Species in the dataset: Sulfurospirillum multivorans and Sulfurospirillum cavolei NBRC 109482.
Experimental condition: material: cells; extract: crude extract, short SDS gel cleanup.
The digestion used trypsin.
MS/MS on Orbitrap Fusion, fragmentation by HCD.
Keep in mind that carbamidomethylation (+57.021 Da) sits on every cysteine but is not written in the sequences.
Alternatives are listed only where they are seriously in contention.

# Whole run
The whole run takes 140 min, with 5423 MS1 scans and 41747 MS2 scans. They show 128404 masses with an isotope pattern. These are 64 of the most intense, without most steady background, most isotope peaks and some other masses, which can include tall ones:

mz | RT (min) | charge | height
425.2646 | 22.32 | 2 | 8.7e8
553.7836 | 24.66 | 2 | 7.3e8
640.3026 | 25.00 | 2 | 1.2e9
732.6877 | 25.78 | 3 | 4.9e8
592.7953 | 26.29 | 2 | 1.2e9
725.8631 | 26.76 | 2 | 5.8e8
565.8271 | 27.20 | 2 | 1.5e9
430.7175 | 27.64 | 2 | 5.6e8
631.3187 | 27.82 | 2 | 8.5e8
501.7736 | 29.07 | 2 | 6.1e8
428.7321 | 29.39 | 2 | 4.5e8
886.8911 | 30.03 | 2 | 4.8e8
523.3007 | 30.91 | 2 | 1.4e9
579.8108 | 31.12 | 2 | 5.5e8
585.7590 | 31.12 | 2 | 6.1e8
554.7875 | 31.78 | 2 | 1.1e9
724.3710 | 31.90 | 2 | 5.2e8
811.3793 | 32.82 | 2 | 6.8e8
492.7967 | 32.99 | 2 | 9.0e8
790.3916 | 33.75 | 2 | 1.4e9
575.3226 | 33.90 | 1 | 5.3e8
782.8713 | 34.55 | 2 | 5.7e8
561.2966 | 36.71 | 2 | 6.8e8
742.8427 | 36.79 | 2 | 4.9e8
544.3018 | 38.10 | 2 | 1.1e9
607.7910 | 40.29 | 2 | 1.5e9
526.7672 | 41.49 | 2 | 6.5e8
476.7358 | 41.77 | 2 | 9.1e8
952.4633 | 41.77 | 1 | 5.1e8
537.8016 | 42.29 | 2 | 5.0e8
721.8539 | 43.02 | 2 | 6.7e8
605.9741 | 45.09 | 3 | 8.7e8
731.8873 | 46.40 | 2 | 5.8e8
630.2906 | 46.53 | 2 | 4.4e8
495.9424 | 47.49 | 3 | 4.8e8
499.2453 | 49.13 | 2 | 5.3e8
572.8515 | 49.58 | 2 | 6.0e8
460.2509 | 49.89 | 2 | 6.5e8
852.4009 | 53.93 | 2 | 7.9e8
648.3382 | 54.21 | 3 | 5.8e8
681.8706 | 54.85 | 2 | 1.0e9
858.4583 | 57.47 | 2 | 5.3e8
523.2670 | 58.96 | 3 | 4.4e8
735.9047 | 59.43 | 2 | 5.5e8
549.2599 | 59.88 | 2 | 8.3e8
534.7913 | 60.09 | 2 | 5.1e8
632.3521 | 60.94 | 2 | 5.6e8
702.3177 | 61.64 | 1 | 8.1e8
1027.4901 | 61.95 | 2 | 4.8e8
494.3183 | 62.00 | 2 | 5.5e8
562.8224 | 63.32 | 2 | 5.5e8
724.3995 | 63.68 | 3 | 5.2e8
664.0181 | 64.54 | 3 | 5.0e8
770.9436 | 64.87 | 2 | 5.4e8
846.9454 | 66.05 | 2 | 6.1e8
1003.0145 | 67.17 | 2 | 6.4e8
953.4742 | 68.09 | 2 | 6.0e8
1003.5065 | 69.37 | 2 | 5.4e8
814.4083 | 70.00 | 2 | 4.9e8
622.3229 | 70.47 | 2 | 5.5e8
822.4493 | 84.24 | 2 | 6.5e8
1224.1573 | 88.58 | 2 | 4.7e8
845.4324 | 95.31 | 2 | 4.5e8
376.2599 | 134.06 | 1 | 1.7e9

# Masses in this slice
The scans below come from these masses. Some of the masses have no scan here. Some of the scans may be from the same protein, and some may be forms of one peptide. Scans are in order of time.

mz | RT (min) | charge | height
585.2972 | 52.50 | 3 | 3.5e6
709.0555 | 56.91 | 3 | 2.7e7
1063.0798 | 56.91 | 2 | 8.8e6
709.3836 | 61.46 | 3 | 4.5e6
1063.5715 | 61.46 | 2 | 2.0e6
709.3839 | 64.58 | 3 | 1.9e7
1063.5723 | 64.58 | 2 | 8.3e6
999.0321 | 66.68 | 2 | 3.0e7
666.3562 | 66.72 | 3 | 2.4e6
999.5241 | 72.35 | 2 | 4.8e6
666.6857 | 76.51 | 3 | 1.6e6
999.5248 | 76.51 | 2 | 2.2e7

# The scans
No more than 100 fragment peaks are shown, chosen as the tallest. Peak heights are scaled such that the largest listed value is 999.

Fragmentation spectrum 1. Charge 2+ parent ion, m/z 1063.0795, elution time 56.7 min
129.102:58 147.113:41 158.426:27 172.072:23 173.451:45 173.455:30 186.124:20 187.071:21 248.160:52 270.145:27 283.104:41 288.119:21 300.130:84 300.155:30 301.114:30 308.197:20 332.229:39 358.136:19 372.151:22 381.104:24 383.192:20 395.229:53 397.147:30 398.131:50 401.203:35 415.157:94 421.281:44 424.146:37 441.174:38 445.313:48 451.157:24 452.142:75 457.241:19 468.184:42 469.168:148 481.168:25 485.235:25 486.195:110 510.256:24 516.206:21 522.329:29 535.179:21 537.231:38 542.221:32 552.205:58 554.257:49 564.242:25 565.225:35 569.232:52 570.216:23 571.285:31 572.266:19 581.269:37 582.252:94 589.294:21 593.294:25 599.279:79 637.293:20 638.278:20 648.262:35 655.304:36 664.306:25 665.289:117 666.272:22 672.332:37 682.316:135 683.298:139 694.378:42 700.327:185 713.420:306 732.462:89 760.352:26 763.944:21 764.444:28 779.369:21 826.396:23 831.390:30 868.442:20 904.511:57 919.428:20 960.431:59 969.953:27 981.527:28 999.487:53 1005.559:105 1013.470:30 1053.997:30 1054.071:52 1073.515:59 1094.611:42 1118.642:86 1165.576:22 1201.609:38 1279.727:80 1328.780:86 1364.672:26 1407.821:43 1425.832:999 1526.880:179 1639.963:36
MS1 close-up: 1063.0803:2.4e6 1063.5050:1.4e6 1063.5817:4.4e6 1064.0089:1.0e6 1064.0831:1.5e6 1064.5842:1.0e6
Identified fragments: 147.11 is y1; 332.23 is y3; 445.31 is y4; 732.46 is y7; 904.51 is y9; 1005.56 is y10; 1118.64 is y11; 1328.78 is y13; 1425.83 is y14; 713.42 is y14 2+; 1526.88 is y15; 763.94 is y15 2+; 1639.96 is y16; 172.07 is b2; 300.13 is b3; 415.16 is b4; 486.20 is b5; 599.28 is b6; 700.33 is b7; 129.10 is y1-H2O; 1407.82 is y14-H2O; 283.10 is b3-NH3; 397.15 is b4-H2O; 398.13 is b4-NH3; 468.18 is b5-H2O; 469.17 is b5-NH3; 581.27 is b6-H2O; 582.25 is b6-NH3; 682.32 is b7-H2O; 683.30 is b7-NH3; 779.37 is b8-H2O; 571.29 is a6; 672.33 is a7; 1054.07 is parent-H2O 2+; 186.12 is int. GK; 187.07 is int. DA; 300.16 is int. DAL; 301.11 is int. GQD; 308.20 is int. PPI; 372.15 is int. GQDA; 401.20 is int. DALT; 421.28 is int. PPII; 522.33 is int. PPIIT; 764.44 is y15 2+ 13C
Possible peptides:
- NGQDALTPPIITGDSSILGKK [99%]
Protein: Extracellular solute-binding protein, family 1 (SMUL_2868, A0AA86ANI4)
Probable second peptide in the scan: VSTADTDAYKIEASYDFTK, 2+, precursor 1063.00. Ions: 248.16 is y2; 395.23 is y3; 510.26 is y4; 760.35 is y6; 831.39 is y7; 960.43 is y8; 1073.52 is y9; 1165.58 is b11; 1201.61 is y10; 1364.67 is y11

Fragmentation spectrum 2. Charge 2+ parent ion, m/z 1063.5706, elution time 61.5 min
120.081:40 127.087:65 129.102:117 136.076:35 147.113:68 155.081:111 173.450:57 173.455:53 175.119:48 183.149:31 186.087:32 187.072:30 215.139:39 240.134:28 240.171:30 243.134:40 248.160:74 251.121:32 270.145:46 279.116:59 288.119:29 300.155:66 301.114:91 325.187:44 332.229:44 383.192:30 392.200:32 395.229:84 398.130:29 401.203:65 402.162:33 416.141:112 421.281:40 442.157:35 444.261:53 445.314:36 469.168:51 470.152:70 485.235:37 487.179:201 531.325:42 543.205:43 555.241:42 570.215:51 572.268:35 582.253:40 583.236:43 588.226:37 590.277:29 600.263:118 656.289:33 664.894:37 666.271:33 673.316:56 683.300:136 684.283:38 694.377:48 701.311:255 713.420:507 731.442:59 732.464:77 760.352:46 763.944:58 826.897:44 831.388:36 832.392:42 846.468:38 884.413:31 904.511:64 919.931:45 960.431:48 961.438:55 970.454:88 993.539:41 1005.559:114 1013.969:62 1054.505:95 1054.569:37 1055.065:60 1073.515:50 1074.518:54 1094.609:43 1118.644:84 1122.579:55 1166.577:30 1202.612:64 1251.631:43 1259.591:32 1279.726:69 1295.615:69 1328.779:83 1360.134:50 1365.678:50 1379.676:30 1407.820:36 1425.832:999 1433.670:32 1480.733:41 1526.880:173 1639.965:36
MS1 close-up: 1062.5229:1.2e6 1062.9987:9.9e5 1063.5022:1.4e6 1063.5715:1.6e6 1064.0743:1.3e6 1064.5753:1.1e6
Compared with scan 1, the neutral mass is about 0.98 Da heavier. Shared peaks include that scan's y10, y11, y13, y14, y14 2+, y15, y15 2+ and y16. Moved by the same mass: that scan's b3 to 301.11, b4 to 416.14, b5 to 487.18, b6 to 600.26, b7 to 701.31.
Identified fragments: 147.11 is y1; 332.23 is y3; 445.31 is y4; 732.46 is y7; 904.51 is y9; 1005.56 is y10; 1118.64 is y11; 1328.78 is y13; 664.89 is y13 2+; 1425.83 is y14; 713.42 is y14 2+; 1526.88 is y15; 763.94 is y15 2+; 1639.97 is y16; 301.11 is b3; 416.14 is b4; 487.18 is b5; 600.26 is b6; 701.31 is b7; 129.10 is y1-H2O; 1407.82 is y14-H2O; 398.13 is b4-H2O; 469.17 is b5-H2O; 470.15 is b5-NH3; 582.25 is b6-H2O; 583.24 is b6-NH3; 683.30 is b7-H2O; 684.28 is b7-NH3; 572.27 is a6; 673.32 is a7; 1054.57 is parent-H2O 2+; 1055.07 is parent-NH3 2+; 186.09 is int. GQ; 187.07 is int. DA; 215.14 is int. LT; 300.16 is int. DAL; 401.20 is int. DALT; 421.28 is int. PPII
Possible peptides:
- N[Deamidated]GQDALTPPIITGDSSILGKK [90%]
- NGQ[Deamidated]DALTPPIITGDSSILGKK [5%]
Localization is not certain.
Protein: Extracellular solute-binding protein, family 1 (SMUL_2868, A0AA86ANI4)

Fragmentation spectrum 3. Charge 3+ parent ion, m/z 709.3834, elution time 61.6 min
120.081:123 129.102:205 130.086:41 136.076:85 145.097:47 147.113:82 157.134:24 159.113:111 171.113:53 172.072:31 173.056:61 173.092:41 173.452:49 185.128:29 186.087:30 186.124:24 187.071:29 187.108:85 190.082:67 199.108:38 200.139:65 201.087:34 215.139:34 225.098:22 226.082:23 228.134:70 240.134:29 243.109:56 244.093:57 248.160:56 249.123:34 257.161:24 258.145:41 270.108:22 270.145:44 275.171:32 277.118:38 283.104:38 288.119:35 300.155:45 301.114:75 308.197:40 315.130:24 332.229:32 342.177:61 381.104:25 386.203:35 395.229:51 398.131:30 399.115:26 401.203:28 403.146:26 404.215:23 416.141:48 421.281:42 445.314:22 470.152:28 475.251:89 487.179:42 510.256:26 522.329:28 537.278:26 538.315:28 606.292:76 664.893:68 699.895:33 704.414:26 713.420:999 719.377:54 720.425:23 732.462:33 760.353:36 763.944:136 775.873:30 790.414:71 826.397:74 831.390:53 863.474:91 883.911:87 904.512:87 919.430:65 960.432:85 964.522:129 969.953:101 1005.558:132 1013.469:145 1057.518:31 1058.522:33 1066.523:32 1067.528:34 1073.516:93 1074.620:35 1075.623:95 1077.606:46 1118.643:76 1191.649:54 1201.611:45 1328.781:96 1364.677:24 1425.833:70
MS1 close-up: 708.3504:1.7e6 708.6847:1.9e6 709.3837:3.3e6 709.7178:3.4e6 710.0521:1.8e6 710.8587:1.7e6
The same neutral mass as scan 2, in a different charge state and at about the same time. Shared peaks include scan 2's y9, y10, y11, y13, y13 2+, y14, y14 2+ and y15 2+.
Identified fragments: 147.11 is y1; 332.23 is y3; 445.31 is y4; 732.46 is y7; 904.51 is y9; 1005.56 is y10; 1118.64 is y11; 1328.78 is y13; 664.89 is y13 2+; 1425.83 is y14; 713.42 is y14 2+; 763.94 is y15 2+; 173.06 is b2; 301.11 is b3; 416.14 is b4; 487.18 is b5; 129.10 is y1-H2O; 130.09 is y1-NH3; 704.41 is y14-H2O 2+; 283.10 is b3-H2O; 398.13 is b4-H2O; 399.12 is b4-NH3; 470.15 is b5-NH3; 300.16 is int. DAL; 308.20 is int. PPI; 315.13 is int. QDA; 401.20 is int. DALT; 421.28 is int. PPII; 522.33 is int. PPIIT
Possible peptides:
- N[Deamidated]GQDALTPPIITGDSSILGKK [90%]
Protein: Extracellular solute-binding protein, family 1 (SMUL_2868, A0AA86ANI4)

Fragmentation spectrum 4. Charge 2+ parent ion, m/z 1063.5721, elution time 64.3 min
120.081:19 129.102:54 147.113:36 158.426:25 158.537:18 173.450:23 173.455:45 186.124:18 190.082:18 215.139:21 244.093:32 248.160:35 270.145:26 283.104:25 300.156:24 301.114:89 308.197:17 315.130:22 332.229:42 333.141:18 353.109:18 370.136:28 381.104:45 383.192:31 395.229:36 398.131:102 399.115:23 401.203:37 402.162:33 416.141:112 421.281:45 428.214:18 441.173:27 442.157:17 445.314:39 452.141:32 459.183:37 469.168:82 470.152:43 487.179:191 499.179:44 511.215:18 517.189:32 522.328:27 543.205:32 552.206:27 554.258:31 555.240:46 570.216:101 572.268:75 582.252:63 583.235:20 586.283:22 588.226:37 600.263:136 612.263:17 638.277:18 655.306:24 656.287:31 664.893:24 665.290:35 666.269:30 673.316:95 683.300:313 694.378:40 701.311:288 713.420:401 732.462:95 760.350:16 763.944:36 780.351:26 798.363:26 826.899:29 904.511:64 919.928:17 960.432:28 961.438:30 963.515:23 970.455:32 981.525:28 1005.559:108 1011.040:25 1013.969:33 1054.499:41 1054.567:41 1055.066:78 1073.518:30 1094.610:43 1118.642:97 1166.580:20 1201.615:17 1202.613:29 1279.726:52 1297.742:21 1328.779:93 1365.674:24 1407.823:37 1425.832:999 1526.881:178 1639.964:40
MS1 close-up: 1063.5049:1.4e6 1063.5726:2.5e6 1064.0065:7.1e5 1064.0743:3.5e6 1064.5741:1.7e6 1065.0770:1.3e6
Same neutral mass as scan 3, at another charge, but 3 min later. Recurring here: scan 3's y9, y10, y11, y13, y13 2+, y14, y14 2+ and y15 2+.
Identified fragments: 147.11 is y1; 332.23 is y3; 445.31 is y4; 732.46 is y7; 904.51 is y9; 1005.56 is y10; 1118.64 is y11; 1328.78 is y13; 664.89 is y13 2+; 1425.83 is y14; 713.42 is y14 2+; 1526.88 is y15; 763.94 is y15 2+; 1639.96 is y16; 301.11 is b3; 416.14 is b4; 487.18 is b5; 600.26 is b6; 701.31 is b7; 798.36 is b8; 129.10 is y1-H2O; 1407.82 is y14-H2O; 283.10 is b3-H2O; 398.13 is b4-H2O; 399.12 is b4-NH3; 469.17 is b5-H2O; 470.15 is b5-NH3; 582.25 is b6-H2O; 583.24 is b6-NH3; 683.30 is b7-H2O; 780.35 is b8-H2O; 459.18 is a5; 572.27 is a6; 673.32 is a7; 1054.57 is parent-H2O 2+; 1055.07 is parent-NH3 2+; 186.12 is int. GK; 215.14 is int. LT; 244.09 is int. QD; 300.16 is int. DAL; 308.20 is int. PPI; 315.13 is int. QDA; 401.20 is int. DALT; 421.28 is int. PPII; 428.21 is int. QDAL; 522.33 is int. PPIIT
Possible peptides:
- N[Deamidated]GQDALTPPIITGDSSILGKK [95%]
Protein: Extracellular solute-binding protein, family 1 (SMUL_2868, A0AA86ANI4)

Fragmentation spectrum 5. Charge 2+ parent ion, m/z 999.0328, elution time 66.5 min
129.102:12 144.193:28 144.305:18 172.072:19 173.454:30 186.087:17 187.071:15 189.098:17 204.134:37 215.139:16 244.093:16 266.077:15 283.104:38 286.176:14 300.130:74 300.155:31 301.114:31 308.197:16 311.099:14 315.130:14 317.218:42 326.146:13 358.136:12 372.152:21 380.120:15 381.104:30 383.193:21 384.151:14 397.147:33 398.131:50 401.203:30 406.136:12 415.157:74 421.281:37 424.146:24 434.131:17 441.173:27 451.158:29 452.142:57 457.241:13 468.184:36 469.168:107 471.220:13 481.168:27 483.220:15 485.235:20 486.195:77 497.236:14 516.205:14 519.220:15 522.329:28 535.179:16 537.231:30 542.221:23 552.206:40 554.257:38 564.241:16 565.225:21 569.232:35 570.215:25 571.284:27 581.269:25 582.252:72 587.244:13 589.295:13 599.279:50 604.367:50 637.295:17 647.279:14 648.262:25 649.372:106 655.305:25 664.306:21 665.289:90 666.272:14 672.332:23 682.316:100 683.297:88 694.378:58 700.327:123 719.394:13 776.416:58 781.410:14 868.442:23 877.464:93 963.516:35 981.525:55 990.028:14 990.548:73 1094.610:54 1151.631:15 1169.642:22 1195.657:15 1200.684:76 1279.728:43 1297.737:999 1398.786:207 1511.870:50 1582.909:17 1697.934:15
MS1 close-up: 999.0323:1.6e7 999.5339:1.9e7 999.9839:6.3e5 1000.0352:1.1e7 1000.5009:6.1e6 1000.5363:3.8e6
Compared with scan 1, the neutral mass is about 128.09 Da lighter. The peaks in common include scan 1's b2, b3, b4, b5, b6 and b7. Moved by the same mass: scan 1's y3 to 204.13 (y2 here), y4 to 317.22 (y3 here), y7 to 604.37 (y6 here), y9 to 776.42 (y8 here), y10 to 877.46 (y9 here).
Identified fragments: 204.13 is y2; 317.22 is y3; 604.37 is y6; 719.39 is y7; 776.42 is y8; 877.46 is y9; 990.55 is y10; 1200.68 is y12; 1297.74 is y13; 649.37 is y13 2+; 1398.79 is y14; 1511.87 is y15; 1582.91 is y16; 1697.93 is y17; 172.07 is b2; 300.13 is b3; 415.16 is b4; 486.20 is b5; 599.28 is b6; 700.33 is b7; 129.10 is y1-H2O; 1279.73 is y13-H2O; 283.10 is b3-NH3; 397.15 is b4-H2O; 398.13 is b4-NH3; 468.18 is b5-H2O; 469.17 is b5-NH3; 581.27 is b6-H2O; 582.25 is b6-NH3; 682.32 is b7-H2O; 683.30 is b7-NH3; 571.28 is a6; 672.33 is a7; 990.03 is parent-H2O 2+; 186.09 is int. GQ; 187.07 is int. DA; 215.14 is int. LT; 244.09 is int. QD; 286.18 is int. ALT; 300.16 is int. DAL; 301.11 is int. GQD; 308.20 is int. PPI; 315.13 is int. QDA; 372.15 is int. GQDA; 401.20 is int. DALT; 421.28 is int. PPII; 522.33 is int. PPIIT
Possible peptides:
- NGQDALTPPIITGDSSILGK [99%]
Protein: Extracellular solute-binding protein, family 1 (SMUL_2868, A0AA86ANI4)

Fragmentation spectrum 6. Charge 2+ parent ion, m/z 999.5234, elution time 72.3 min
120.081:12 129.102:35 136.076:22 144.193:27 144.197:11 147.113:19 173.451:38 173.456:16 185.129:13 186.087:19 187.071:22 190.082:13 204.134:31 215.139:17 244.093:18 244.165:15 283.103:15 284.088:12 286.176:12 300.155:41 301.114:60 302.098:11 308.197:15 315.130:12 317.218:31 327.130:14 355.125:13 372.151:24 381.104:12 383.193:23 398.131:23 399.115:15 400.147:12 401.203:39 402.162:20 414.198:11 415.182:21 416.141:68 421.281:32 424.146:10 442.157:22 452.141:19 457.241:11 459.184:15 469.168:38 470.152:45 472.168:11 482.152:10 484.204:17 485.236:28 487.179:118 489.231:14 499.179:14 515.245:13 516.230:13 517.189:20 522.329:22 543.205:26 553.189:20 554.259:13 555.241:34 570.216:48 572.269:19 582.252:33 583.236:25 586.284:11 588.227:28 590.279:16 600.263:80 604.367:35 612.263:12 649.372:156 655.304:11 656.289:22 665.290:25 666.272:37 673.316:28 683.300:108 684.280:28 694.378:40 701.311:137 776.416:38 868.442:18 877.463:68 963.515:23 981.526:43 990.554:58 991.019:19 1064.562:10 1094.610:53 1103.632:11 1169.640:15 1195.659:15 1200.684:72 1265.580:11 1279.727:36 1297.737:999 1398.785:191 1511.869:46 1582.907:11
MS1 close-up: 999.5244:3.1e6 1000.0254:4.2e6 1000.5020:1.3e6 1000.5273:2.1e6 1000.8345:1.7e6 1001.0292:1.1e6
Relative to scan 5, this peptide measures about 0.98 Da heavier. The peaks in common include scan 5's y9, y10, y12, y13, y13 2+, y14, y15 and y16. Moved by the same mass: scan 5's b3 to 301.11, b4 to 416.14, b5 to 487.18, b6 to 600.26, b7 to 701.31.
Identified fragments: 147.11 is y1; 204.13 is y2; 317.22 is y3; 604.37 is y6; 776.42 is y8; 877.46 is y9; 990.55 is y10; 1103.63 is y11; 1200.68 is y12; 1297.74 is y13; 649.37 is y13 2+; 1398.79 is y14; 1511.87 is y15; 1582.91 is y16; 301.11 is b3; 416.14 is b4; 487.18 is b5; 600.26 is b6; 701.31 is b7; 129.10 is y1-H2O; 1279.73 is y13-H2O; 283.10 is b3-H2O; 284.09 is b3-NH3; 398.13 is b4-H2O; 399.12 is b4-NH3; 469.17 is b5-H2O; 470.15 is b5-NH3; 582.25 is b6-H2O; 583.24 is b6-NH3; 683.30 is b7-H2O; 684.28 is b7-NH3; 459.18 is a5; 572.27 is a6; 673.32 is a7; 991.02 is parent-NH3 2+; 185.13 is int. AL; 186.09 is int. GQ; 187.07 is int. DA; 215.14 is int. LT; 244.09 is int. QD; 286.18 is int. ALT; 300.16 is int. DAL; 308.20 is int. PPI; 315.13 is int. QDA; 372.15 is int. GQDA; 401.20 is int. DALT; 421.28 is int. PPII; 522.33 is int. PPIIT
Possible peptides:
- N[Deamidated]GQDALTPPIITGDSSILGK [65%]
- NGQ[Deamidated]DALTPPIITGDSSILGK [15%]
Localization is not certain.
Protein: Extracellular solute-binding protein, family 1 (SMUL_2868, A0AA86ANI4)

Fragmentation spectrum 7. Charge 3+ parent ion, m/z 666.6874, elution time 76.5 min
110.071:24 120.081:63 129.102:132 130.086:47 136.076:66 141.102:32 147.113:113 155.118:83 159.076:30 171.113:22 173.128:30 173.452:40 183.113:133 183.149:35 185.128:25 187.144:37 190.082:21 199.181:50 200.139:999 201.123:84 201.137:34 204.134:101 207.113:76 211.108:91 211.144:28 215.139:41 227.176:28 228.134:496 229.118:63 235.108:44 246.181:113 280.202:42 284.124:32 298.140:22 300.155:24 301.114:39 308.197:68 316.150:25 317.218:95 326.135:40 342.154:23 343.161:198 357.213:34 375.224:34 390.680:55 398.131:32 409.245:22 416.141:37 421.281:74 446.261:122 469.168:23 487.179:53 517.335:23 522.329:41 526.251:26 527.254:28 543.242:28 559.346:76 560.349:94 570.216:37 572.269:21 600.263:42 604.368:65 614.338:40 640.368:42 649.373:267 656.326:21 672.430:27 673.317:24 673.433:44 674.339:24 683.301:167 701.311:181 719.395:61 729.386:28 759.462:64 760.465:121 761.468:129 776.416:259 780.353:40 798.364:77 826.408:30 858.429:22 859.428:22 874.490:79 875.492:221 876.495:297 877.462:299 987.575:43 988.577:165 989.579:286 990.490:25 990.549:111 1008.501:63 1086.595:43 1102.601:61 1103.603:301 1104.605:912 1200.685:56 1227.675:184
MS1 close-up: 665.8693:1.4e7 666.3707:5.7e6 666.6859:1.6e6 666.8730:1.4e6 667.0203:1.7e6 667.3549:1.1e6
Relative to scan 5, this peptide measures about 0.99 Da heavier. Recurring here: that scan's y3, y6, y7, y8, y9, y10, y12 and y13 2+. Moved by the same mass: scan 5's b3 to 301.11, b4 to 416.14, b5 to 487.18, b6 to 600.26, b7 to 701.31.
Identified fragments: 147.11 is y1; 204.13 is y2; 317.22 is y3; 517.34 is y5; 604.37 is y6; 719.40 is y7; 776.42 is y8; 877.46 is y9; 990.55 is y10; 1200.69 is y12; 649.37 is y13 2+; 301.11 is b3; 416.14 is b4; 487.18 is b5; 600.26 is b6; 701.31 is b7; 798.36 is b8; 1008.50 is b10; 129.10 is y1-H2O; 130.09 is y1-NH3; 1086.60 is y11-NH3; 640.37 is y13-H2O 2+; 398.13 is b4-H2O; 469.17 is b5-H2O; 683.30 is b7-H2O; 780.35 is b8-H2O; 990.49 is b10-H2O; 572.27 is a6; 673.32 is a7; 300.16 is int. DAL; 308.20 is int. PPI; 409.25 is int. LTPP; 421.28 is int. PPII; 522.33 is int. PPIIT
Possible peptides:
- N[Deamidated]GQDALTPPIITGDSSILGK [98%]
Protein: Extracellular solute-binding protein, family 1 (SMUL_2868, A0AA86ANI4)

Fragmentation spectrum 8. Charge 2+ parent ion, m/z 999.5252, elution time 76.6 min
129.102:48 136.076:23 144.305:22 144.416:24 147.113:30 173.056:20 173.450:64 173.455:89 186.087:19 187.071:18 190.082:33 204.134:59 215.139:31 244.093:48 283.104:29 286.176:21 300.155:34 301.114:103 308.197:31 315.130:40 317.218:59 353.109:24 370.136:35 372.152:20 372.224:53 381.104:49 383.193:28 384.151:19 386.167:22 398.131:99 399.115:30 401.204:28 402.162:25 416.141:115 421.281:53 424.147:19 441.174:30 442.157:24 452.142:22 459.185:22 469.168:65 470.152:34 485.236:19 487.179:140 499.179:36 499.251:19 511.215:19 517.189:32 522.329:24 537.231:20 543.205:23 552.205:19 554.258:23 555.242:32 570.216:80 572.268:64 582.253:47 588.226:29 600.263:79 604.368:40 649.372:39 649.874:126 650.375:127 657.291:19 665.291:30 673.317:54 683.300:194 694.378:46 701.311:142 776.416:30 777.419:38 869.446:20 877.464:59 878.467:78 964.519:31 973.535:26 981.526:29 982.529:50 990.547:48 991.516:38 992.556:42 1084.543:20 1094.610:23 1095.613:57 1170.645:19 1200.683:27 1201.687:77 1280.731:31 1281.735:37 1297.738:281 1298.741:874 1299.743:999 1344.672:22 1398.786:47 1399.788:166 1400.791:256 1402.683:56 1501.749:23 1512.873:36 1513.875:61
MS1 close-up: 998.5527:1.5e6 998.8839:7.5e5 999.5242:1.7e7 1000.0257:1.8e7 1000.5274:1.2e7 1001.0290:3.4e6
The same neutral mass as scan 7, in a different charge state and at about the same time. Recurring here: that scan's y2, y3, y6, y8, y9, y10, y12 and y13 2+.
Identified fragments: 147.11 is y1; 204.13 is y2; 317.22 is y3; 604.37 is y6; 776.42 is y8; 877.46 is y9; 990.55 is y10; 1200.68 is y12; 1297.74 is y13; 649.37 is y13 2+; 1398.79 is y14; 173.06 is b2; 301.11 is b3; 416.14 is b4; 487.18 is b5; 600.26 is b6; 701.31 is b7; 129.10 is y1-H2O; 283.10 is b3-H2O; 398.13 is b4-H2O; 399.12 is b4-NH3; 469.17 is b5-H2O; 470.15 is b5-NH3; 582.25 is b6-H2O; 683.30 is b7-H2O; 459.19 is a5; 572.27 is a6; 673.32 is a7; 286.18 is int. ALT; 300.16 is int. DAL; 308.20 is int. PPI; 315.13 is int. QDA; 372.15 is int. GQDA; 401.20 is int. DALT; 421.28 is int. PPII; 522.33 is int. PPIIT
Possible peptides:
- N[Deamidated]GQDALTPPIITGDSSILGK [98%]
Protein: Extracellular solute-binding protein, family 1 (SMUL_2868, A0AA86ANI4)

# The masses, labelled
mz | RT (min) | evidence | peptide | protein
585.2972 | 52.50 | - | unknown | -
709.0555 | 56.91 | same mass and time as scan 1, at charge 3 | NGQDALTPPIITGDSSILGKK | Extracellular solute-binding protein, family 1 (A0AA86ANI4)
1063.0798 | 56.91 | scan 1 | NGQDALTPPIITGDSSILGKK | Extracellular solute-binding protein, family 1 (A0AA86ANI4)
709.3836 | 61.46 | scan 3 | N[Deamidated]GQDALTPPIITGDSSILGKK | Extracellular solute-binding protein, family 1 (A0AA86ANI4)
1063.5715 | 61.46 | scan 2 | N[Deamidated]GQDALTPPIITGDSSILGKK (site uncertain) | Extracellular solute-binding protein, family 1 (A0AA86ANI4)
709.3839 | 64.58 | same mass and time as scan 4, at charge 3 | N[Deamidated]GQDALTPPIITGDSSILGKK | Extracellular solute-binding protein, family 1 (A0AA86ANI4)
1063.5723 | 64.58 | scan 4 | N[Deamidated]GQDALTPPIITGDSSILGKK | Extracellular solute-binding protein, family 1 (A0AA86ANI4)
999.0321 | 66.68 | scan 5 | NGQDALTPPIITGDSSILGK | Extracellular solute-binding protein, family 1 (A0AA86ANI4)
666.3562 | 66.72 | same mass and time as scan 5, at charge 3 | NGQDALTPPIITGDSSILGK | Extracellular solute-binding protein, family 1 (A0AA86ANI4)
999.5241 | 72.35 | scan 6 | N[Deamidated]GQDALTPPIITGDSSILGK (site uncertain) | Extracellular solute-binding protein, family 1 (A0AA86ANI4)
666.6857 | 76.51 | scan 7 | N[Deamidated]GQDALTPPIITGDSSILGK | Extracellular solute-binding protein, family 1 (A0AA86ANI4)
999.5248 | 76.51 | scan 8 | N[Deamidated]GQDALTPPIITGDSSILGK | Extracellular solute-binding protein, family 1 (A0AA86ANI4)

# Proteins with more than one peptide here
- Scans 1, 2, 3, 4, 5, 6, 7 and 8: 2 peptides of Extracellular solute-binding protein, family 1 (SMUL_2868, A0AA86ANI4). These scans cover residues 296-316 of its 316 residues.